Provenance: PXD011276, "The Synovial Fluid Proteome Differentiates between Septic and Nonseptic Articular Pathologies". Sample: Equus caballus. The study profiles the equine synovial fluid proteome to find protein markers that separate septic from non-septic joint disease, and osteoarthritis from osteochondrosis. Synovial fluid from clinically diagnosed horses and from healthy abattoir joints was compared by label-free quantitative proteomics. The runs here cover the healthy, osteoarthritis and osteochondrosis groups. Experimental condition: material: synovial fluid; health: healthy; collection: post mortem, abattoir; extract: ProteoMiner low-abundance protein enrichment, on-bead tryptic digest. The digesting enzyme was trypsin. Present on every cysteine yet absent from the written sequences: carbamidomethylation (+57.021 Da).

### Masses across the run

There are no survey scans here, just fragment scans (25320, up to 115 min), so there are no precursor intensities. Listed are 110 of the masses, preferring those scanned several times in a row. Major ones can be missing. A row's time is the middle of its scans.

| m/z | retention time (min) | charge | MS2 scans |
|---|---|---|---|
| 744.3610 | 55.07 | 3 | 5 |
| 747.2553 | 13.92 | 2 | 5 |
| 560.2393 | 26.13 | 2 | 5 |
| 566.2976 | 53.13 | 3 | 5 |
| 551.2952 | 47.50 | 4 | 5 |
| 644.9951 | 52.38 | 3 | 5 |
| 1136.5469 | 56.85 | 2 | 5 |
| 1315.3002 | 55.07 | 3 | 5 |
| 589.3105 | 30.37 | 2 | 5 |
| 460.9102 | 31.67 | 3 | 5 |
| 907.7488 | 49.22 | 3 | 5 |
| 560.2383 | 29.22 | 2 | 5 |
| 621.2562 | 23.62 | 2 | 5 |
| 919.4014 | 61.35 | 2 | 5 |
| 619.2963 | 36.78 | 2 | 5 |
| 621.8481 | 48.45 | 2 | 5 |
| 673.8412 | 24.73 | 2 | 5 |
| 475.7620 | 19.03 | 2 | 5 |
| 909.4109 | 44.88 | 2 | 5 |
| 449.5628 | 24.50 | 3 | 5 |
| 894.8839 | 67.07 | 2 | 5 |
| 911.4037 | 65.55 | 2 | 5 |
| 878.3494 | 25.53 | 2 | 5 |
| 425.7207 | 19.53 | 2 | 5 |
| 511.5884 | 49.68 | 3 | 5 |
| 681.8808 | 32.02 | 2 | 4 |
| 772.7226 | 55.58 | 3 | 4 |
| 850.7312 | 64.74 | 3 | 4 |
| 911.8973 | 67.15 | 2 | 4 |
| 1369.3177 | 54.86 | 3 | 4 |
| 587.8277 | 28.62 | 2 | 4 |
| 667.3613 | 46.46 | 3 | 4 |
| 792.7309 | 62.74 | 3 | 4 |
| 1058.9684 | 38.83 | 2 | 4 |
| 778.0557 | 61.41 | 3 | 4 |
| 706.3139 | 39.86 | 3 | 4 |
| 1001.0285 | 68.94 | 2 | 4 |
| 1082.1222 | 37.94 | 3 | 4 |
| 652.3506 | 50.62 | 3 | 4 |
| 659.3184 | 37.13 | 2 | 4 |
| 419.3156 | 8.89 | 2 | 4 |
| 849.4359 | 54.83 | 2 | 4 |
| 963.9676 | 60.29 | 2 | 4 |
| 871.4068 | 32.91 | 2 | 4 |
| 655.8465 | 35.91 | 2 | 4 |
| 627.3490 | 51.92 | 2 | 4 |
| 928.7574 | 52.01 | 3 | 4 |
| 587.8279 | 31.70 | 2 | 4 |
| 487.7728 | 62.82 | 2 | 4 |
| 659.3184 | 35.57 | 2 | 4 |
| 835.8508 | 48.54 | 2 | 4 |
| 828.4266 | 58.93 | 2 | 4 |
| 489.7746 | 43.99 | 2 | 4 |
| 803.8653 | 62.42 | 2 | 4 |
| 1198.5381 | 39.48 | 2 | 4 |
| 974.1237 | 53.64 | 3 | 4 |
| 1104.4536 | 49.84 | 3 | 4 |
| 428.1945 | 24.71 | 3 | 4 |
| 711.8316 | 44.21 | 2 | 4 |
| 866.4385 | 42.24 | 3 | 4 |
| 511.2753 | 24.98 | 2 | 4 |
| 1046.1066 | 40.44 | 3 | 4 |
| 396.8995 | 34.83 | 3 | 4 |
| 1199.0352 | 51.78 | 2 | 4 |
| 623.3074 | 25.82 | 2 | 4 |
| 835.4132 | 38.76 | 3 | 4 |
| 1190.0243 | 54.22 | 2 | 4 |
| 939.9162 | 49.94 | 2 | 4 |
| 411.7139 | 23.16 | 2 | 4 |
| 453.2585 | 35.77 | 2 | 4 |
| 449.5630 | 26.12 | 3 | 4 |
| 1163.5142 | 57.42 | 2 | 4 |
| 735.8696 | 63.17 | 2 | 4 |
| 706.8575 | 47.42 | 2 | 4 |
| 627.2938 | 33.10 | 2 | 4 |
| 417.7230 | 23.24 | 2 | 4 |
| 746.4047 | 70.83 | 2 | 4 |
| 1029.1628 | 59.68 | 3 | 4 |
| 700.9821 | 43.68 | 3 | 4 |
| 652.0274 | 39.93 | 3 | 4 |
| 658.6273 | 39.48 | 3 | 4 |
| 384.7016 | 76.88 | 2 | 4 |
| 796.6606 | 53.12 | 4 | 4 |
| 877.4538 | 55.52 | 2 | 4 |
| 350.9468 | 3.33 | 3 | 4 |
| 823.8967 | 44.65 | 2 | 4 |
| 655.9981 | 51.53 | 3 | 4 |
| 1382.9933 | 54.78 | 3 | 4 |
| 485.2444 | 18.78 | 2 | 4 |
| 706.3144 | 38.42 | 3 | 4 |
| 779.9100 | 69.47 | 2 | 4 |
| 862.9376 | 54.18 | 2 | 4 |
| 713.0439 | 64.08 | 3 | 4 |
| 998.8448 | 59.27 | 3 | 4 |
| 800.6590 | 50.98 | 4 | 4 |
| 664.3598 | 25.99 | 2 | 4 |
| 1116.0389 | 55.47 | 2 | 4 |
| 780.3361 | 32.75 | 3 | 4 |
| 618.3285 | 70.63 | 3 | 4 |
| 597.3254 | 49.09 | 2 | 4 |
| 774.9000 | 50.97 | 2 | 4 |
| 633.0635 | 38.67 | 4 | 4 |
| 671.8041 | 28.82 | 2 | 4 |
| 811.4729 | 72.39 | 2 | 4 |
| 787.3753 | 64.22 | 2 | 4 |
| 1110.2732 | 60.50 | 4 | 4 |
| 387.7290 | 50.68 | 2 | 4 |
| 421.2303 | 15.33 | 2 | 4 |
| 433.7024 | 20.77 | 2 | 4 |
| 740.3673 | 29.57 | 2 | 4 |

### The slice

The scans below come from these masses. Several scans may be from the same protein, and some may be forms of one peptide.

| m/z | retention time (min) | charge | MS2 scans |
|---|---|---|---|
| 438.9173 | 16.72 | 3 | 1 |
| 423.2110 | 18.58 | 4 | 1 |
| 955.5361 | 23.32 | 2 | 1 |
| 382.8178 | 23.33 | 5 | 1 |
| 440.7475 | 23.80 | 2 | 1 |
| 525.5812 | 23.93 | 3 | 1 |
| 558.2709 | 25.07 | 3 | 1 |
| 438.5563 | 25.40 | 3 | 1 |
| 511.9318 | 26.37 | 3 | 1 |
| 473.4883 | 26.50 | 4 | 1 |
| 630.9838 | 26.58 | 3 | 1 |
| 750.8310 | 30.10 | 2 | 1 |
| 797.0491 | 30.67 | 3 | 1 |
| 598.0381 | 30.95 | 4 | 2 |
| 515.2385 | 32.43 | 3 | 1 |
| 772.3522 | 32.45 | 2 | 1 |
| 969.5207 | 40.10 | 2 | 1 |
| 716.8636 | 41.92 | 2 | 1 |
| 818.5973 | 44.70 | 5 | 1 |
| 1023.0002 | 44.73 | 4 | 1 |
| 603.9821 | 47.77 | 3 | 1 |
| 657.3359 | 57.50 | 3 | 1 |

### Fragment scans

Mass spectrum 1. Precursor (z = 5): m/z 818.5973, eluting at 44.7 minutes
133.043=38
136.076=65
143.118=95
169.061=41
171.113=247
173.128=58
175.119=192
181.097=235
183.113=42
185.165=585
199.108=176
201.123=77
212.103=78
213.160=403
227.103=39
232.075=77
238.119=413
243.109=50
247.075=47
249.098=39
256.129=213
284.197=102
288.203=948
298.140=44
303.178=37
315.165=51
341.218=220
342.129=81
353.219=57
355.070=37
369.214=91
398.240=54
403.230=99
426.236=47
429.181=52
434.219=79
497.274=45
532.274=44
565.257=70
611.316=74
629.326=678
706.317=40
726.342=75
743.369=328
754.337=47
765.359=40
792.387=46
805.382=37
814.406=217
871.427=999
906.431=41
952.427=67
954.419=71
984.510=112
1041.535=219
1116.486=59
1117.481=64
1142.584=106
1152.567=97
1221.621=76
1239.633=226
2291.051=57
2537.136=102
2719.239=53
Peak annotations:
y1 +R 175.119
y2 +L 288.203
y3 +D 403.230
y4 +E 532.274
y5 +P 629.326
y5^2 315.165
y6 +N 743.369
y7 +A 814.406
y8 +G 871.427
y9 +I 984.510
y10 +G 1041.535
y11 +T 1142.584
y12 +P 1239.633
b2 +IV 213.160
b3 +A 284.197
b7 765.359
b22 2291.051
b24 +MD 2537.136
y5-18 611.316
y6-17 726.342
y12-18 1221.621
b26-18 2719.239
a2 185.165
int VA-28 143.118
int VA 171.113
int IS-28 173.128
int PT-18 181.097
int IS-18 183.113
int PT 199.108
int IS 201.123
int NP 212.103
int PE 227.103
int AC 232.075
int PTG-18 238.119
int GAN 243.109
int MD 247.075
int PTG 256.129
int PED 342.129
int LPTG 369.214
int PTGIG 426.236
int PTGIGA 497.274
C(cam) immonium 133.043
Y immonium 136.076
Call: IVACASYKPDKEESSSGSSHAVMDISLPTGIGANPEDLR [90%]
Likely also present: QHVDPEVTVGSDAYCNLMMQR (3+, m/z 817.37): y2 303.178, y3 434.219, y4 565.257, b6 706.317, y6 792.387, b7 805.382, b8 906.431

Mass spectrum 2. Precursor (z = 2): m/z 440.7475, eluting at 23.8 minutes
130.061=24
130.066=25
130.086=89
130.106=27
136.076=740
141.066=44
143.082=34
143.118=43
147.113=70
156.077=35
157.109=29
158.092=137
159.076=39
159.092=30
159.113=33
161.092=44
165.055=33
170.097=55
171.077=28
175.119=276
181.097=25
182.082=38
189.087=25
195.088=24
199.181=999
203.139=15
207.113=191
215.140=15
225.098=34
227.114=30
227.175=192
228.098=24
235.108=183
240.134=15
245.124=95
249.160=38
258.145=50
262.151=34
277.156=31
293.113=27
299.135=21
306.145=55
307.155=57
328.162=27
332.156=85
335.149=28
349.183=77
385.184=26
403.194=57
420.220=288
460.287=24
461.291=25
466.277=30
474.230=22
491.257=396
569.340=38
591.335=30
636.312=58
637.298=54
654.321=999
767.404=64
Peak annotations:
y1 +R 175.119
y2 +S 262.151
y6 654.321
y7 +L 767.404
b2 +LL 227.175
y1-18 157.109
y1-17 158.092
y2-17 245.124
y6-18 636.312
y6-17 637.298
a2 199.181
int TG-18 141.066
int TG 159.076
int ST-28 161.092
int ST-18 171.077
int ST 189.087
int FS-28 207.113
int FS 235.108
int TGF 306.145
Call: LLSTGFSR [50%]

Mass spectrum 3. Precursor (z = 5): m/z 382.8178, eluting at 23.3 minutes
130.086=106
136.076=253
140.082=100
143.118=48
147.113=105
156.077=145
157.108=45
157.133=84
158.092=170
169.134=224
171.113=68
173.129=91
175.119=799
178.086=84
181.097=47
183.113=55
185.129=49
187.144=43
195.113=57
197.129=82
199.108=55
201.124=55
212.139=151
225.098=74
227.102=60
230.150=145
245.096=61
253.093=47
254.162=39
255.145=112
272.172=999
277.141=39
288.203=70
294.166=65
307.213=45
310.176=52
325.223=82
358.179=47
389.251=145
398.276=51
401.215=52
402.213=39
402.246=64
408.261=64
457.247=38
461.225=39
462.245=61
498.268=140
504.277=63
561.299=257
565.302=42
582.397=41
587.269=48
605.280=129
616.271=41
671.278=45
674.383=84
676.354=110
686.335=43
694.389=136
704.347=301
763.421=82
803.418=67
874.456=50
Peak annotations:
y1 +R 175.119
y2 +P 272.172
y3 +E 401.215
y4 +P 498.268
y6 +PV 694.389
b4 461.225
b6 +SG 605.280
b7 +V 704.347
b8 +V 803.418
b8^2 402.213
b9 +A 874.456
y1-18 157.108
y1-17 158.092
y2-18 254.162
y2-17 255.145
b6-18 587.269
b7-18 686.335
a7 676.354
int VA-28 143.118
int AL-28 157.133
int PV-28 169.134
int VA 171.113
int AL 185.129
int PV 197.129
int PE-28 199.108
int TK-18 212.139
int SH 225.098
int PE 227.102
int TK 230.150
int KPV 325.223
Call: VSHHSGVVALTKPVPEPR [99%]
Likely also present: LDHRPPHIGDTLR (4+, m/z 382.46): y2 288.203, y3 389.251, y4 504.277, y5 561.299, y6 674.383

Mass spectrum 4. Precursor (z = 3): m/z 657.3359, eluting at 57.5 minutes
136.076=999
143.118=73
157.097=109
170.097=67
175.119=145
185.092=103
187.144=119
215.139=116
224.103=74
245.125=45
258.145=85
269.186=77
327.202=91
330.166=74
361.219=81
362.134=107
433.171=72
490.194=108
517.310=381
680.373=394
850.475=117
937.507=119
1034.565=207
Peak annotations:
y1 +R 175.119
y3 +VS 361.219
y5 +GV 517.310
y6 +Y 680.373
y8 +GI 850.475
y9 +S 937.507
y10 +P 1034.565
y2-17 245.125
b3-18 362.134
b4-18 433.171
b5-18 490.194
int GV 157.097
int PS 185.092
int TL-28 187.144
int TL 215.139
int GVT 258.145
int TLD 330.166
Y immonium 136.076
Call: ESYAGVTLDPSGIYGVVSR [90%]

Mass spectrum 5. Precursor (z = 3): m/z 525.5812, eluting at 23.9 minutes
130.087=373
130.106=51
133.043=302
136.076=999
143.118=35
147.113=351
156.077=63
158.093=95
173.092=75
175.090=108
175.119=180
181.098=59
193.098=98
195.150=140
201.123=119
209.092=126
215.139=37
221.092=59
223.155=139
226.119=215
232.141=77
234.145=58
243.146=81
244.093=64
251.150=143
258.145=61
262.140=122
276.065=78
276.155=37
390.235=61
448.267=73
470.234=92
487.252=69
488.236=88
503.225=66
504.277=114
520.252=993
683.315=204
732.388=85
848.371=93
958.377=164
Peak annotations:
y1 +K 147.113
y2 +D 262.140
y3 +K 390.235
y4 +N 504.277
y6 +DL 732.388
b4 520.252
b5 +Y 683.315
b7 +CD 958.377
y1-17 130.087
y4-17 487.252
b4-17 503.225
int NK 243.146
int CD 276.065
C(cam) immonium 133.043
Y immonium 136.076
Call: RFTDYCDLNKDK [99%]

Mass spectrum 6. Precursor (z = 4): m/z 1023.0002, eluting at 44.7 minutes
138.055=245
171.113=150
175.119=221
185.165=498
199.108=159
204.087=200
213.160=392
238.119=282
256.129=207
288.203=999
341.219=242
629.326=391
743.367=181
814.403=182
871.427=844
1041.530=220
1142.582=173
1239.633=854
The same neutral mass as scan 1, at another charge and at about the same time. Recurring here: scan 1's y2, y5, y6, y7, y8, y10, y11 and y12.
Peak annotations:
y1 +R 175.119
y2 +L 288.203
y5 +PED 629.326
y6 +N 743.367
y7 +A 814.403
y8 +G 871.427
y10 +GI 1041.530
y11 +T 1142.582
y12 +P 1239.633
b2 +IV 213.160
a2 185.165
int VA 171.113
int PT 199.108
int PTG-18 238.119
int PTG 256.129
Call: IVACASYKPDKEESSSGSSHAVMDISLPTGIGANPEDLR [90%]

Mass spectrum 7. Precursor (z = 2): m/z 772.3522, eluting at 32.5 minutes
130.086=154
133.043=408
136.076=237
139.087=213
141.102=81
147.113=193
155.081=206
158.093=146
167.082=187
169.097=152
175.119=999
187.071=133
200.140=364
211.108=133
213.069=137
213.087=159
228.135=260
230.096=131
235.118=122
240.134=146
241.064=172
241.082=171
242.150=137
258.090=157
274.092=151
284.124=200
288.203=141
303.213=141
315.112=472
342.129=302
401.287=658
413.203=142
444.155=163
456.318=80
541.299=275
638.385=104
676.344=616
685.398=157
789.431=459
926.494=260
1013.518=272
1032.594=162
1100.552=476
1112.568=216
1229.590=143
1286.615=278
Peak annotations:
y1 +R 175.119
y2 +I 288.203
y3 +L 401.287
y5 +CD 676.344
y6 +I 789.431
y7 +H 926.494
y8 +S 1013.518
y9 +S 1100.552
y10 +E 1229.590
y11 +G 1286.615
b2 +CP 258.090
b3 +G 315.112
b4 +E 444.155
y1-17 158.093
a1 133.043
a2 230.096
int PG 155.081
int GE 187.071
int PGE 284.124
Call: CPGESSHICDLIR [99%]

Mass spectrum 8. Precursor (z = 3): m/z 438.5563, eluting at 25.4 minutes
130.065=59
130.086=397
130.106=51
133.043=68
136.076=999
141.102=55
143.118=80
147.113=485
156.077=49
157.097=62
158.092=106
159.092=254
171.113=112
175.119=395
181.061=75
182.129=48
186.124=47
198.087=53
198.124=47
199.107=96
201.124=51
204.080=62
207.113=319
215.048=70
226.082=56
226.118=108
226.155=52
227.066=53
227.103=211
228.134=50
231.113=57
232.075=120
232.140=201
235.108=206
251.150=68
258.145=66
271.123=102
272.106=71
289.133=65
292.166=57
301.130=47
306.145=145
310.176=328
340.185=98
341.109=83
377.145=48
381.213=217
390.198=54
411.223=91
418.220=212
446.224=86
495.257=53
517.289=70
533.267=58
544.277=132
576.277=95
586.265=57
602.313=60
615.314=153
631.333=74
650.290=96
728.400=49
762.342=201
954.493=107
Peak annotations:
y1 +K 147.113
y2 +Y 310.176
y3 +A 381.213
y4 +Y 544.277
y5 +A 615.314
y6 +I 728.400
y8 +PE 954.493
b2 +AC 232.075
b5 +KPE 586.265
y1-17 130.086
y2-18 292.166
a2 204.080
int AYA 306.145
int PEI 340.185
int PEIA 411.223
C(cam) immonium 133.043
Y immonium 136.076
Call: ACKPEIAYAYK [99%]

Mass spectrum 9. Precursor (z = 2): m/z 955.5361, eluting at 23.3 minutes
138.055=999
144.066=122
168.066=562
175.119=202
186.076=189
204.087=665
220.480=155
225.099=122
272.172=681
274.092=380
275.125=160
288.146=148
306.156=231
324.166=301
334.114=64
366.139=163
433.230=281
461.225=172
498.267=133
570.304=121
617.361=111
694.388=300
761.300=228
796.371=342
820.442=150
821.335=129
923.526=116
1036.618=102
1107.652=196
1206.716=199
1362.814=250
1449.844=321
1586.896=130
The same neutral mass as scan 3, at another charge and at about the same time. Shared peaks include that scan's b4, y1, y2, y4 and y6.
Peak annotations:
y1 +R 175.119
y2 +P 272.172
y4 +PE 498.267
y6 +PV 694.388
y8 +TK 923.526
y9 +L 1036.618
y10 +A 1107.652
y11 +V 1206.716
y13 +GV 1362.814
y14 +S 1449.844
y15 +H 1586.896
b3 +VSH 324.166
b4 +H 461.225
b3-18 306.156
a4 433.230
Call: VSHHSGVVALTKPVPEPR [99%]

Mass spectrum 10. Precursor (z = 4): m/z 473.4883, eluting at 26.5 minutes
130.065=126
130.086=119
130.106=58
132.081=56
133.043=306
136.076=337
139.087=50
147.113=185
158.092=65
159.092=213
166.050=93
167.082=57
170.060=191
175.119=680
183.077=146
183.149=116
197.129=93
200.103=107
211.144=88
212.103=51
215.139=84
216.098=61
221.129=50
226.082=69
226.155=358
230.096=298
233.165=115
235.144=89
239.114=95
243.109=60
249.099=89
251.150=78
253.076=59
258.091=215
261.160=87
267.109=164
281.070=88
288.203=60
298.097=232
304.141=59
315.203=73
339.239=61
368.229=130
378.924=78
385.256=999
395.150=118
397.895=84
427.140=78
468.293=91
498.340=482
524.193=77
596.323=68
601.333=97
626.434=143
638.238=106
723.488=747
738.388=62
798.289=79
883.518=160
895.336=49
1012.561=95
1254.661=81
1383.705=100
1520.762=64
Peak annotations:
y1 +R 175.119
y2 +L 288.203
y3 +P 385.256
y4 +L 498.340
y5 +K 626.434
y6 +P 723.488
y7 +C 883.518
y8 +E 1012.561
y10 +NQ 1254.661
y11 +E 1383.705
y12 +H 1520.762
b2 +LP 211.144
y1-17 158.092
y3-17 368.229
a2 183.149
int PK 226.155
int PC-28 230.096
int HE-28 239.114
int NQ 243.109
int HE-18 249.099
int PC 258.091
int HE 267.109
int CH 298.097
int PKL 339.239
int PCH 395.150
int CHE 427.140
int PCHE 524.193
int PCHEN 638.238
C(cam) immonium 133.043
Call: LPCHENQECPKLPLR [99%]

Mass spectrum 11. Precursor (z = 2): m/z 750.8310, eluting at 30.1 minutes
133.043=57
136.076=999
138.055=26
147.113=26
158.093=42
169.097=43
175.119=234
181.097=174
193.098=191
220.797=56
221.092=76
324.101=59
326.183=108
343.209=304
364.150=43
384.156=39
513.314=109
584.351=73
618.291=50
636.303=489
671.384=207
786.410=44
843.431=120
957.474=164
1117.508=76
Peak annotations:
y1 +R 175.119
y3 +PA 343.209
y5 +GL 513.314
y6 +A 584.351
y7 +S 671.384
y8 +D 786.410
y9 +G 843.431
y10 +N 957.474
y11 +C 1117.508
b2 +GY 221.092
b3 +Y 384.156
y1-17 158.093
y3-17 326.183
a2 193.098
int PA 169.097
int YC 324.101
C(cam) immonium 133.043
Y immonium 136.076
Call: GYYCNGDSAGLPAR [99%]

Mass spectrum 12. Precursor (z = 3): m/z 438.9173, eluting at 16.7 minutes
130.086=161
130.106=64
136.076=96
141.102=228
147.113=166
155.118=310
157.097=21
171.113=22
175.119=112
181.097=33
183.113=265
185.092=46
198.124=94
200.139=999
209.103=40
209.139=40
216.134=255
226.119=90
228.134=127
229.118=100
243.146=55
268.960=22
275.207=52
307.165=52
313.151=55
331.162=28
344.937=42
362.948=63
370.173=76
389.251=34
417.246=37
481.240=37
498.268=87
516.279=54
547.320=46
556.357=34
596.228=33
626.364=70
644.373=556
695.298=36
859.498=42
Peak annotations:
y1 +K 147.113
y2 +K 275.207
y3 +N 389.251
y5 +SA 547.320
y6 +P 644.373
y8 +SK 859.498
b2 +NI 228.134
y1-17 130.086
y6-18 626.364
a2 200.139
int PS-28 157.097
int PS 185.092
int SK-18 198.124
int SK 216.134
int LD 229.118
int NK 243.146
int DSK-18 313.151
int DSK 331.162
int PSAN 370.173
int PSANK 498.268
Call: NILDSKPSANKK [99%]

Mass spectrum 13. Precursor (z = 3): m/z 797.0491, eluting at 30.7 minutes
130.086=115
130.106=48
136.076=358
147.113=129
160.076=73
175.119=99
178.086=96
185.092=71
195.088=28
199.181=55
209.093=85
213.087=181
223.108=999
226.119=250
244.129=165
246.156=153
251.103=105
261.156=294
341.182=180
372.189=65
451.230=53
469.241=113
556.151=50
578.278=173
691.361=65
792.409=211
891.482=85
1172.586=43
Peak annotations:
y1 +K 147.113
y2 +N 261.156
y5 +STE 578.278
y6 +L 691.361
y7 +T 792.409
y8 +V 891.482
y11 +SGH 1172.586
b2 +SY 251.103
y1-17 130.086
y2-17 244.129
y3-18 372.189
a2 223.108
int PD-28 185.092
int GH 195.088
int PD 213.087
int PDK 341.182
int PDKQ 469.241
Y immonium 136.076
Call: SYPDKQFTYSSGHVTLSTENK [90%]

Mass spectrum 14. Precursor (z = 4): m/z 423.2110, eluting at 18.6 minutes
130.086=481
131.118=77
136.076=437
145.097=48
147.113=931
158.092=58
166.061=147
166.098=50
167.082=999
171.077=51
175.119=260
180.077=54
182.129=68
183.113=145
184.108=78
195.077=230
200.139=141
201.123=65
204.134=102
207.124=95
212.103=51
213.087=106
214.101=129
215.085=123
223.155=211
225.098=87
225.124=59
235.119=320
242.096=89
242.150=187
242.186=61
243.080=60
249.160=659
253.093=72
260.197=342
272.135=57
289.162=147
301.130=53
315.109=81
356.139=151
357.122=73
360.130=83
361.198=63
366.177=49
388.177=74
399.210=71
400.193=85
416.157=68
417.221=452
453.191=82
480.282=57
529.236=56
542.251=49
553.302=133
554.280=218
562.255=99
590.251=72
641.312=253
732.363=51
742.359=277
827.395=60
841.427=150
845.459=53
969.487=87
Peak annotations:
y1 +R 175.119
y2 +N 289.162
y3 +Q 417.221
y4 +H 554.280
y5 +S 641.312
y6 +T 742.359
y7 +V 841.427
y8 +Q 969.487
y1-17 158.092
y2-17 272.135
y3-18 399.210
y3-17 400.193
b2-18 242.096
b2-17 243.080
b3-18 356.139
b3-17 357.122
b4-18 453.191
b5-18 590.251
Call: QMNPHIQVTSHQNR [99%]

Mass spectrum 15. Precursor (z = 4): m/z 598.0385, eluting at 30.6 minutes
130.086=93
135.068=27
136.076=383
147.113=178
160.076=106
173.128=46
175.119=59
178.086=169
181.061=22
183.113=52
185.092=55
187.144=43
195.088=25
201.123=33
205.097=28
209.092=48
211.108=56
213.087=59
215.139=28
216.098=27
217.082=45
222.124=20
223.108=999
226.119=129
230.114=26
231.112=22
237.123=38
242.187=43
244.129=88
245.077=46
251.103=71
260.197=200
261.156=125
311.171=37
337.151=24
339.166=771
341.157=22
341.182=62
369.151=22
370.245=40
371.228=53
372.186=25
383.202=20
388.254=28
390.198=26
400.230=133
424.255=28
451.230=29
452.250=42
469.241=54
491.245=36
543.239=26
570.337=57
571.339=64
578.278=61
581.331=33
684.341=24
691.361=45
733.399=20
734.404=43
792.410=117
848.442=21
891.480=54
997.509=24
The same neutral mass as scan 13, in a different charge state and at about the same time. Recurring here: that scan's b2, y1, y2, y5, y6, y7 and y8.
Peak annotations:
y1 +K 147.113
y2 +N 261.156
y3 +E 390.198
y4 +T 491.245
y5 +S 578.278
y6 +L 691.361
y7 +T 792.410
y8 +V 891.480
b2 +SY 251.103
y1-17 130.086
y2-17 244.129
y3-18 372.186
y4-18^2 237.123
a2 223.108
int VT-28 173.128
int VT-18 183.113
int PD-28 185.092
int TL-28 187.144
int GH 195.088
int VT 201.123
int PD 213.087
int TL 215.139
int PDK 341.182
int SSGH 369.151
int PDKQ 469.241
Y immonium 136.076
Call: SYPDKQFTYSSGHVTLSTENK [90%]

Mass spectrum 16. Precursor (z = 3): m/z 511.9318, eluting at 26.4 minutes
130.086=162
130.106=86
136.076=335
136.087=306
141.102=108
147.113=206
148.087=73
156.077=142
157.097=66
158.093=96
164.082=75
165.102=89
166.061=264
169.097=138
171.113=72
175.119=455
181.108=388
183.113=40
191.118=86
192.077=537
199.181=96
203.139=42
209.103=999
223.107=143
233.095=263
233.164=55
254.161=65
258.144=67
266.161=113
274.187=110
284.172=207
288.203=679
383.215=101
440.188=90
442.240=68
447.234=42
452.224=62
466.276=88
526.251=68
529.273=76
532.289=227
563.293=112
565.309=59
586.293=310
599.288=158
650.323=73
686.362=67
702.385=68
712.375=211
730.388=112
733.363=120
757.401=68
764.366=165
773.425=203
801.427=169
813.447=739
Peak annotations:
y1 +K 147.113
y2 +H 284.172
y4 +GT 442.240
y5 +S 529.273
y6 +G 586.293
y7 +F 733.363
b4 532.289
b6 +PT 730.388
b7 +A 801.427
y1-17 130.086
y2-18 266.161
b6-18 712.375
a2 233.164
Call: FLRDPTAFGSGTHK [99%]

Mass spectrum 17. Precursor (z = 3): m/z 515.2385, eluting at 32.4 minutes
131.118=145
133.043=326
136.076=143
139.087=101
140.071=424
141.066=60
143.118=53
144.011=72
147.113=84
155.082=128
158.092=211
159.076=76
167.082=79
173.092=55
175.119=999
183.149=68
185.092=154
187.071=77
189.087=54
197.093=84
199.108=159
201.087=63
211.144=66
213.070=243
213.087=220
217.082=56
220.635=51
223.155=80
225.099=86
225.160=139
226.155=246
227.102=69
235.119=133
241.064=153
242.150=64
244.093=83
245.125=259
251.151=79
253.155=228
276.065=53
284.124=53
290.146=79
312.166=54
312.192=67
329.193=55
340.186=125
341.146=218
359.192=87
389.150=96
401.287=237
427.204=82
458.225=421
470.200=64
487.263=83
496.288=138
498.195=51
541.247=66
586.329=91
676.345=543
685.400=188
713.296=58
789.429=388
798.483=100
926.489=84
Same neutral mass as scan 7, in a different charge state and at about the same time. Recurring here: scan 7's y1, y3, y5, y6 and y7.
Peak annotations:
y1 +R 175.119
y3 +LI 401.287
y5 +CD 676.345
y6 +I 789.429
y7 +H 926.489
y1-17 158.092
a1 133.043
int PGE 284.124
int ICD 389.150
Call: CPGESSHICDLIR [90%]

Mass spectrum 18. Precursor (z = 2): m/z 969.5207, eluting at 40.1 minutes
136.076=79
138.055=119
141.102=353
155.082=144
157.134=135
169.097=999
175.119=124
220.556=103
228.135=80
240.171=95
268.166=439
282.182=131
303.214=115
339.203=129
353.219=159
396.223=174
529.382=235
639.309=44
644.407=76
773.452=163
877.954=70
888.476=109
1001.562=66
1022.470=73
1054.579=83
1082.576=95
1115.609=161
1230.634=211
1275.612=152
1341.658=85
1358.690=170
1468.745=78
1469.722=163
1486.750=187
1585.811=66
Peak annotations:
y2 +RK 303.214
y4 +LI 529.382
y5 +D 644.407
y6 +E 773.452
y7 +D 888.476
y8 +L 1001.562
y9 +N 1115.609
y10 +D 1230.634
y11 +Q 1358.690
y12 +Q 1486.750
y13 +V 1585.811
b3 +ALP 282.182
b4 +A 353.219
y11-17 1341.658
y12-18 1468.745
y12-17 1469.722
a2 157.134
int PA-28 141.102
int PA 169.097
int VQ 228.135
int PAV 268.166
int PAVQ 396.223
int PAVQQD 639.309
Call: ALPAVQQDNLDEDLIRK [95%]

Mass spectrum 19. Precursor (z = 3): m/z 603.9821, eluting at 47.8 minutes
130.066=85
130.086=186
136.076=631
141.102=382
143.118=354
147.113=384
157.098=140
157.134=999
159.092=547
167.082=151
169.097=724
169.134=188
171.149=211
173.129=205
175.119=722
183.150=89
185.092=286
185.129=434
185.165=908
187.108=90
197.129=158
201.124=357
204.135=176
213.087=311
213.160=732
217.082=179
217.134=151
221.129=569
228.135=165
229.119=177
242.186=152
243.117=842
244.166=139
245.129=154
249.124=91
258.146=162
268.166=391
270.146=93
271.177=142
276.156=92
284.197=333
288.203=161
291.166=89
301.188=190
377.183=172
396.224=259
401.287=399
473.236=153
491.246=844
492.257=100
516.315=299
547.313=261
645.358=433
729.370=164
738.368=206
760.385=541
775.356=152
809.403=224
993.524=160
Relative to scan 18, the neutral mass is about 128.10 Da lighter. Moved by the same mass: that scan's y4 to 401.287 (y3 here), y5 to 516.315 (y4 here), y6 to 645.358 (y5 here), y7 to 760.385 (y6 here).
Peak annotations:
y1 +R 175.119
y2 +I 288.203
y3 +L 401.287
y4 +D 516.315
y5 +E 645.358
y6 +D 760.385
y12^2 729.370
b2 +AL 185.129
y2-17 271.177
a2 157.134
int PAV 268.166
int PAVQ 396.224
Call: ALPAVQQDNLDEDLIR [99%]

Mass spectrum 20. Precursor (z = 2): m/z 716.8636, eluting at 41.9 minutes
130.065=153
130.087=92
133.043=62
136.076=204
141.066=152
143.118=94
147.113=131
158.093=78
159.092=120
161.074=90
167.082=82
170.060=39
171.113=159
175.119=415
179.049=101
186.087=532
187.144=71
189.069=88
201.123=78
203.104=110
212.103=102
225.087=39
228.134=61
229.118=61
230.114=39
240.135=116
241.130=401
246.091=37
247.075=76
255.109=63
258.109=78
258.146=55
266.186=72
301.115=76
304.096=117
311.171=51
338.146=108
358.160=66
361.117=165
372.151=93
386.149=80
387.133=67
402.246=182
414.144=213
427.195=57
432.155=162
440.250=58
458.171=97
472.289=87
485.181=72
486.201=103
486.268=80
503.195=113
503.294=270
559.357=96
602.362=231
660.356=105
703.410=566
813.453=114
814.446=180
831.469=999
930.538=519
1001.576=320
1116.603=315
Peak annotations:
y1 +R 175.119
y4 +GGL 402.246
y5 +T 503.294
y6 +V 602.362
y7 +T 703.410
y8 +Q 831.469
y9 +V 930.538
y10 +A 1001.576
y11 +D 1116.603
b3 +AGG 186.087
b5 +MD 432.155
b6 +A 503.195
y5-17 486.268
y8-18 813.453
y8-17 814.446
b5-18 414.144
b6-18 485.181
a3 158.093
int AV-28 143.118
int GM-28 161.074
int AV 171.113
int GM 189.069
int TV 201.123
int QT-18 212.103
int VQ 228.134
int QT 230.114
int VTG-18 240.135
int GGM 246.091
int MD 247.075
int VTG 258.146
int GMD 304.096
int GGMD 361.117
Call: AGGMDAVQTVTGGLR [99%]

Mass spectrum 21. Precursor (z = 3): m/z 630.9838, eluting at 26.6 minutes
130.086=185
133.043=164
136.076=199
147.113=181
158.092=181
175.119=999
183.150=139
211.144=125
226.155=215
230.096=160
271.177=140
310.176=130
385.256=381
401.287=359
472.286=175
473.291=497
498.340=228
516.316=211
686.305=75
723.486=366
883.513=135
Same neutral mass as scan 10, in a different charge state and at about the same time. The peaks in common include scan 10's b2, y1, y3, y4, y6 and y7.
Peak annotations:
y1 +R 175.119
y3 +PL 385.256
y4 +L 498.340
y6 +PK 723.486
y7 +C 883.513
b2 +LP 211.144
y1-17 158.092
y2-17 271.177
a2 183.150
int PK 226.155
C(cam) immonium 133.043
Call: LPCHENQECPKLPLR [90%]

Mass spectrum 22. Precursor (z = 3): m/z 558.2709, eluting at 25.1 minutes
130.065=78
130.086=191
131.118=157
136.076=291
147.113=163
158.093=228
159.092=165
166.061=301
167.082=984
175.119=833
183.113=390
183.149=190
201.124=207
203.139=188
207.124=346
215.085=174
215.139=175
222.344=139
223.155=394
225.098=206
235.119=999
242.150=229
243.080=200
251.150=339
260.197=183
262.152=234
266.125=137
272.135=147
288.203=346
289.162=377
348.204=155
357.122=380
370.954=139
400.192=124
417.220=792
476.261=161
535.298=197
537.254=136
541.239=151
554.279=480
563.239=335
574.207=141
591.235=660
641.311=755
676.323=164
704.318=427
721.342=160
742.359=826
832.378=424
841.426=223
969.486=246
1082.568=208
Relative to scan 14, the neutral mass is about 17.02 Da lighter. Recurring here: that scan's y1, y2, y3, y4, y5, y6, y7 and y8.
Peak annotations:
y1 +R 175.119
y2 +N 289.162
y3 +Q 417.220
y4 +H 554.279
y5 +S 641.311
y6 +T 742.359
y7 +V 841.426
y8 +Q 969.486
y9 +I 1082.568
b2 +(pyro)-QM 243.080
b3 +N 357.122
b5 +PH 591.235
b6 +I 704.318
b7 +Q 832.378
y1-17 158.093
y2-17 272.135
y3-17 400.192
y4-17 537.254
b5-17 574.207
a2 215.085
a5 563.239
a6 676.323
int VT-18 183.113
int VT 201.124
int PH-28 207.124
int HI-28 223.155
int SH 225.098
int PH 235.119
int IQ 242.150
int HI 251.150
int HQ 266.125
int PHI 348.204
int PHIQ 476.261
Call: (pyro)-QMNPHIQVTSHQNR [99%]

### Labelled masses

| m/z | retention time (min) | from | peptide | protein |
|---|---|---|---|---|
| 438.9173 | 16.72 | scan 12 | NILDSKPSANKK | CORO1C |
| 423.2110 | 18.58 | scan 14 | QMNPHIQVTSHQNR | UBA1 |
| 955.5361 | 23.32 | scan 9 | VSHHSGVVALTKPVPEPR | FBLN1 |
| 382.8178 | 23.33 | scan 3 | VSHHSGVVALTKPVPEPR | FBLN1 |
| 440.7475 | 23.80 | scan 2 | LLSTGFSR (uncertain) | a variant or close relative of CORO1C, if the peptide is right |
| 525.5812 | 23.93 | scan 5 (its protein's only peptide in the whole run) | RFTDYCDLNKDK | SMOC1 (rests on one peptide) |
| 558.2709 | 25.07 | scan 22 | (pyro)-QMNPHIQVTSHQNR | UBA1 |
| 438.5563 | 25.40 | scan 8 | ACKPEIAYAYK | Complement C5 (A0A9L0RMF3) |
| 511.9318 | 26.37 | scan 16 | FLRDPTAFGSGTHK | HAPLN1 |
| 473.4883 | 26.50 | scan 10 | LPCHENQECPKLPLR | FBLN1 |
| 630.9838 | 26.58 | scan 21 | LPCHENQECPKLPLR | FBLN1 |
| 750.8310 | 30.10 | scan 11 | GYYCNGDSAGLPAR | ATG7 |
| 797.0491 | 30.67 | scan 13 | SYPDKQFTYSSGHVTLSTENK | Complement C5 (A0A9L0RMF3) |
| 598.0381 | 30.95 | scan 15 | SYPDKQFTYSSGHVTLSTENK | Complement C5 (A0A9L0RMF3) |
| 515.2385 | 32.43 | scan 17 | CPGESSHICDLIR | PPT1 |
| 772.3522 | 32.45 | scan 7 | CPGESSHICDLIR | PPT1 |
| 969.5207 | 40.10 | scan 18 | ALPAVQQDNLDEDLIRK | UBA1 |
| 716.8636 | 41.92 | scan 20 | AGGMDAVQTVTGGLR | EHD4 |
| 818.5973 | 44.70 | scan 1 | IVACASYKPDKEESSSGSSHAVMDISLPTGIGANPEDLR | Complement C5 (A0A9L0RMF3) |
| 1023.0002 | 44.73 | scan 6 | IVACASYKPDKEESSSGSSHAVMDISLPTGIGANPEDLR | Complement C5 (A0A9L0RMF3) |
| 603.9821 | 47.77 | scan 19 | ALPAVQQDNLDEDLIR | UBA1 |
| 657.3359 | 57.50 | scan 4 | ESYAGVTLDPSGIYGVVSR | Complement C5 (A0A9L0RMF3) |

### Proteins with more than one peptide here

- Scans 1, 4, 6, 8, 13 and 15: 4 peptides of Complement C5 (C5, A0A9L0RMF3). These scans cover residues 58-78, 937-955, 1402-1440 and 1552-1562 of its 1679 residues.
- Scans 3, 9, 10 and 21: 2 peptides of Fibulin-1 (FBLN1, A0A5F5PHD4). These scans cover residues 574-588 and 638-655 of its 686 residues.
- Scans 14, 18, 19 and 22: 3 peptides of Ubiquitin-like modifier-activating enzyme 1 (UBA1, A0A9L0SGW6). These scans cover residues 329-345 and 498-511 of its 1018 residues.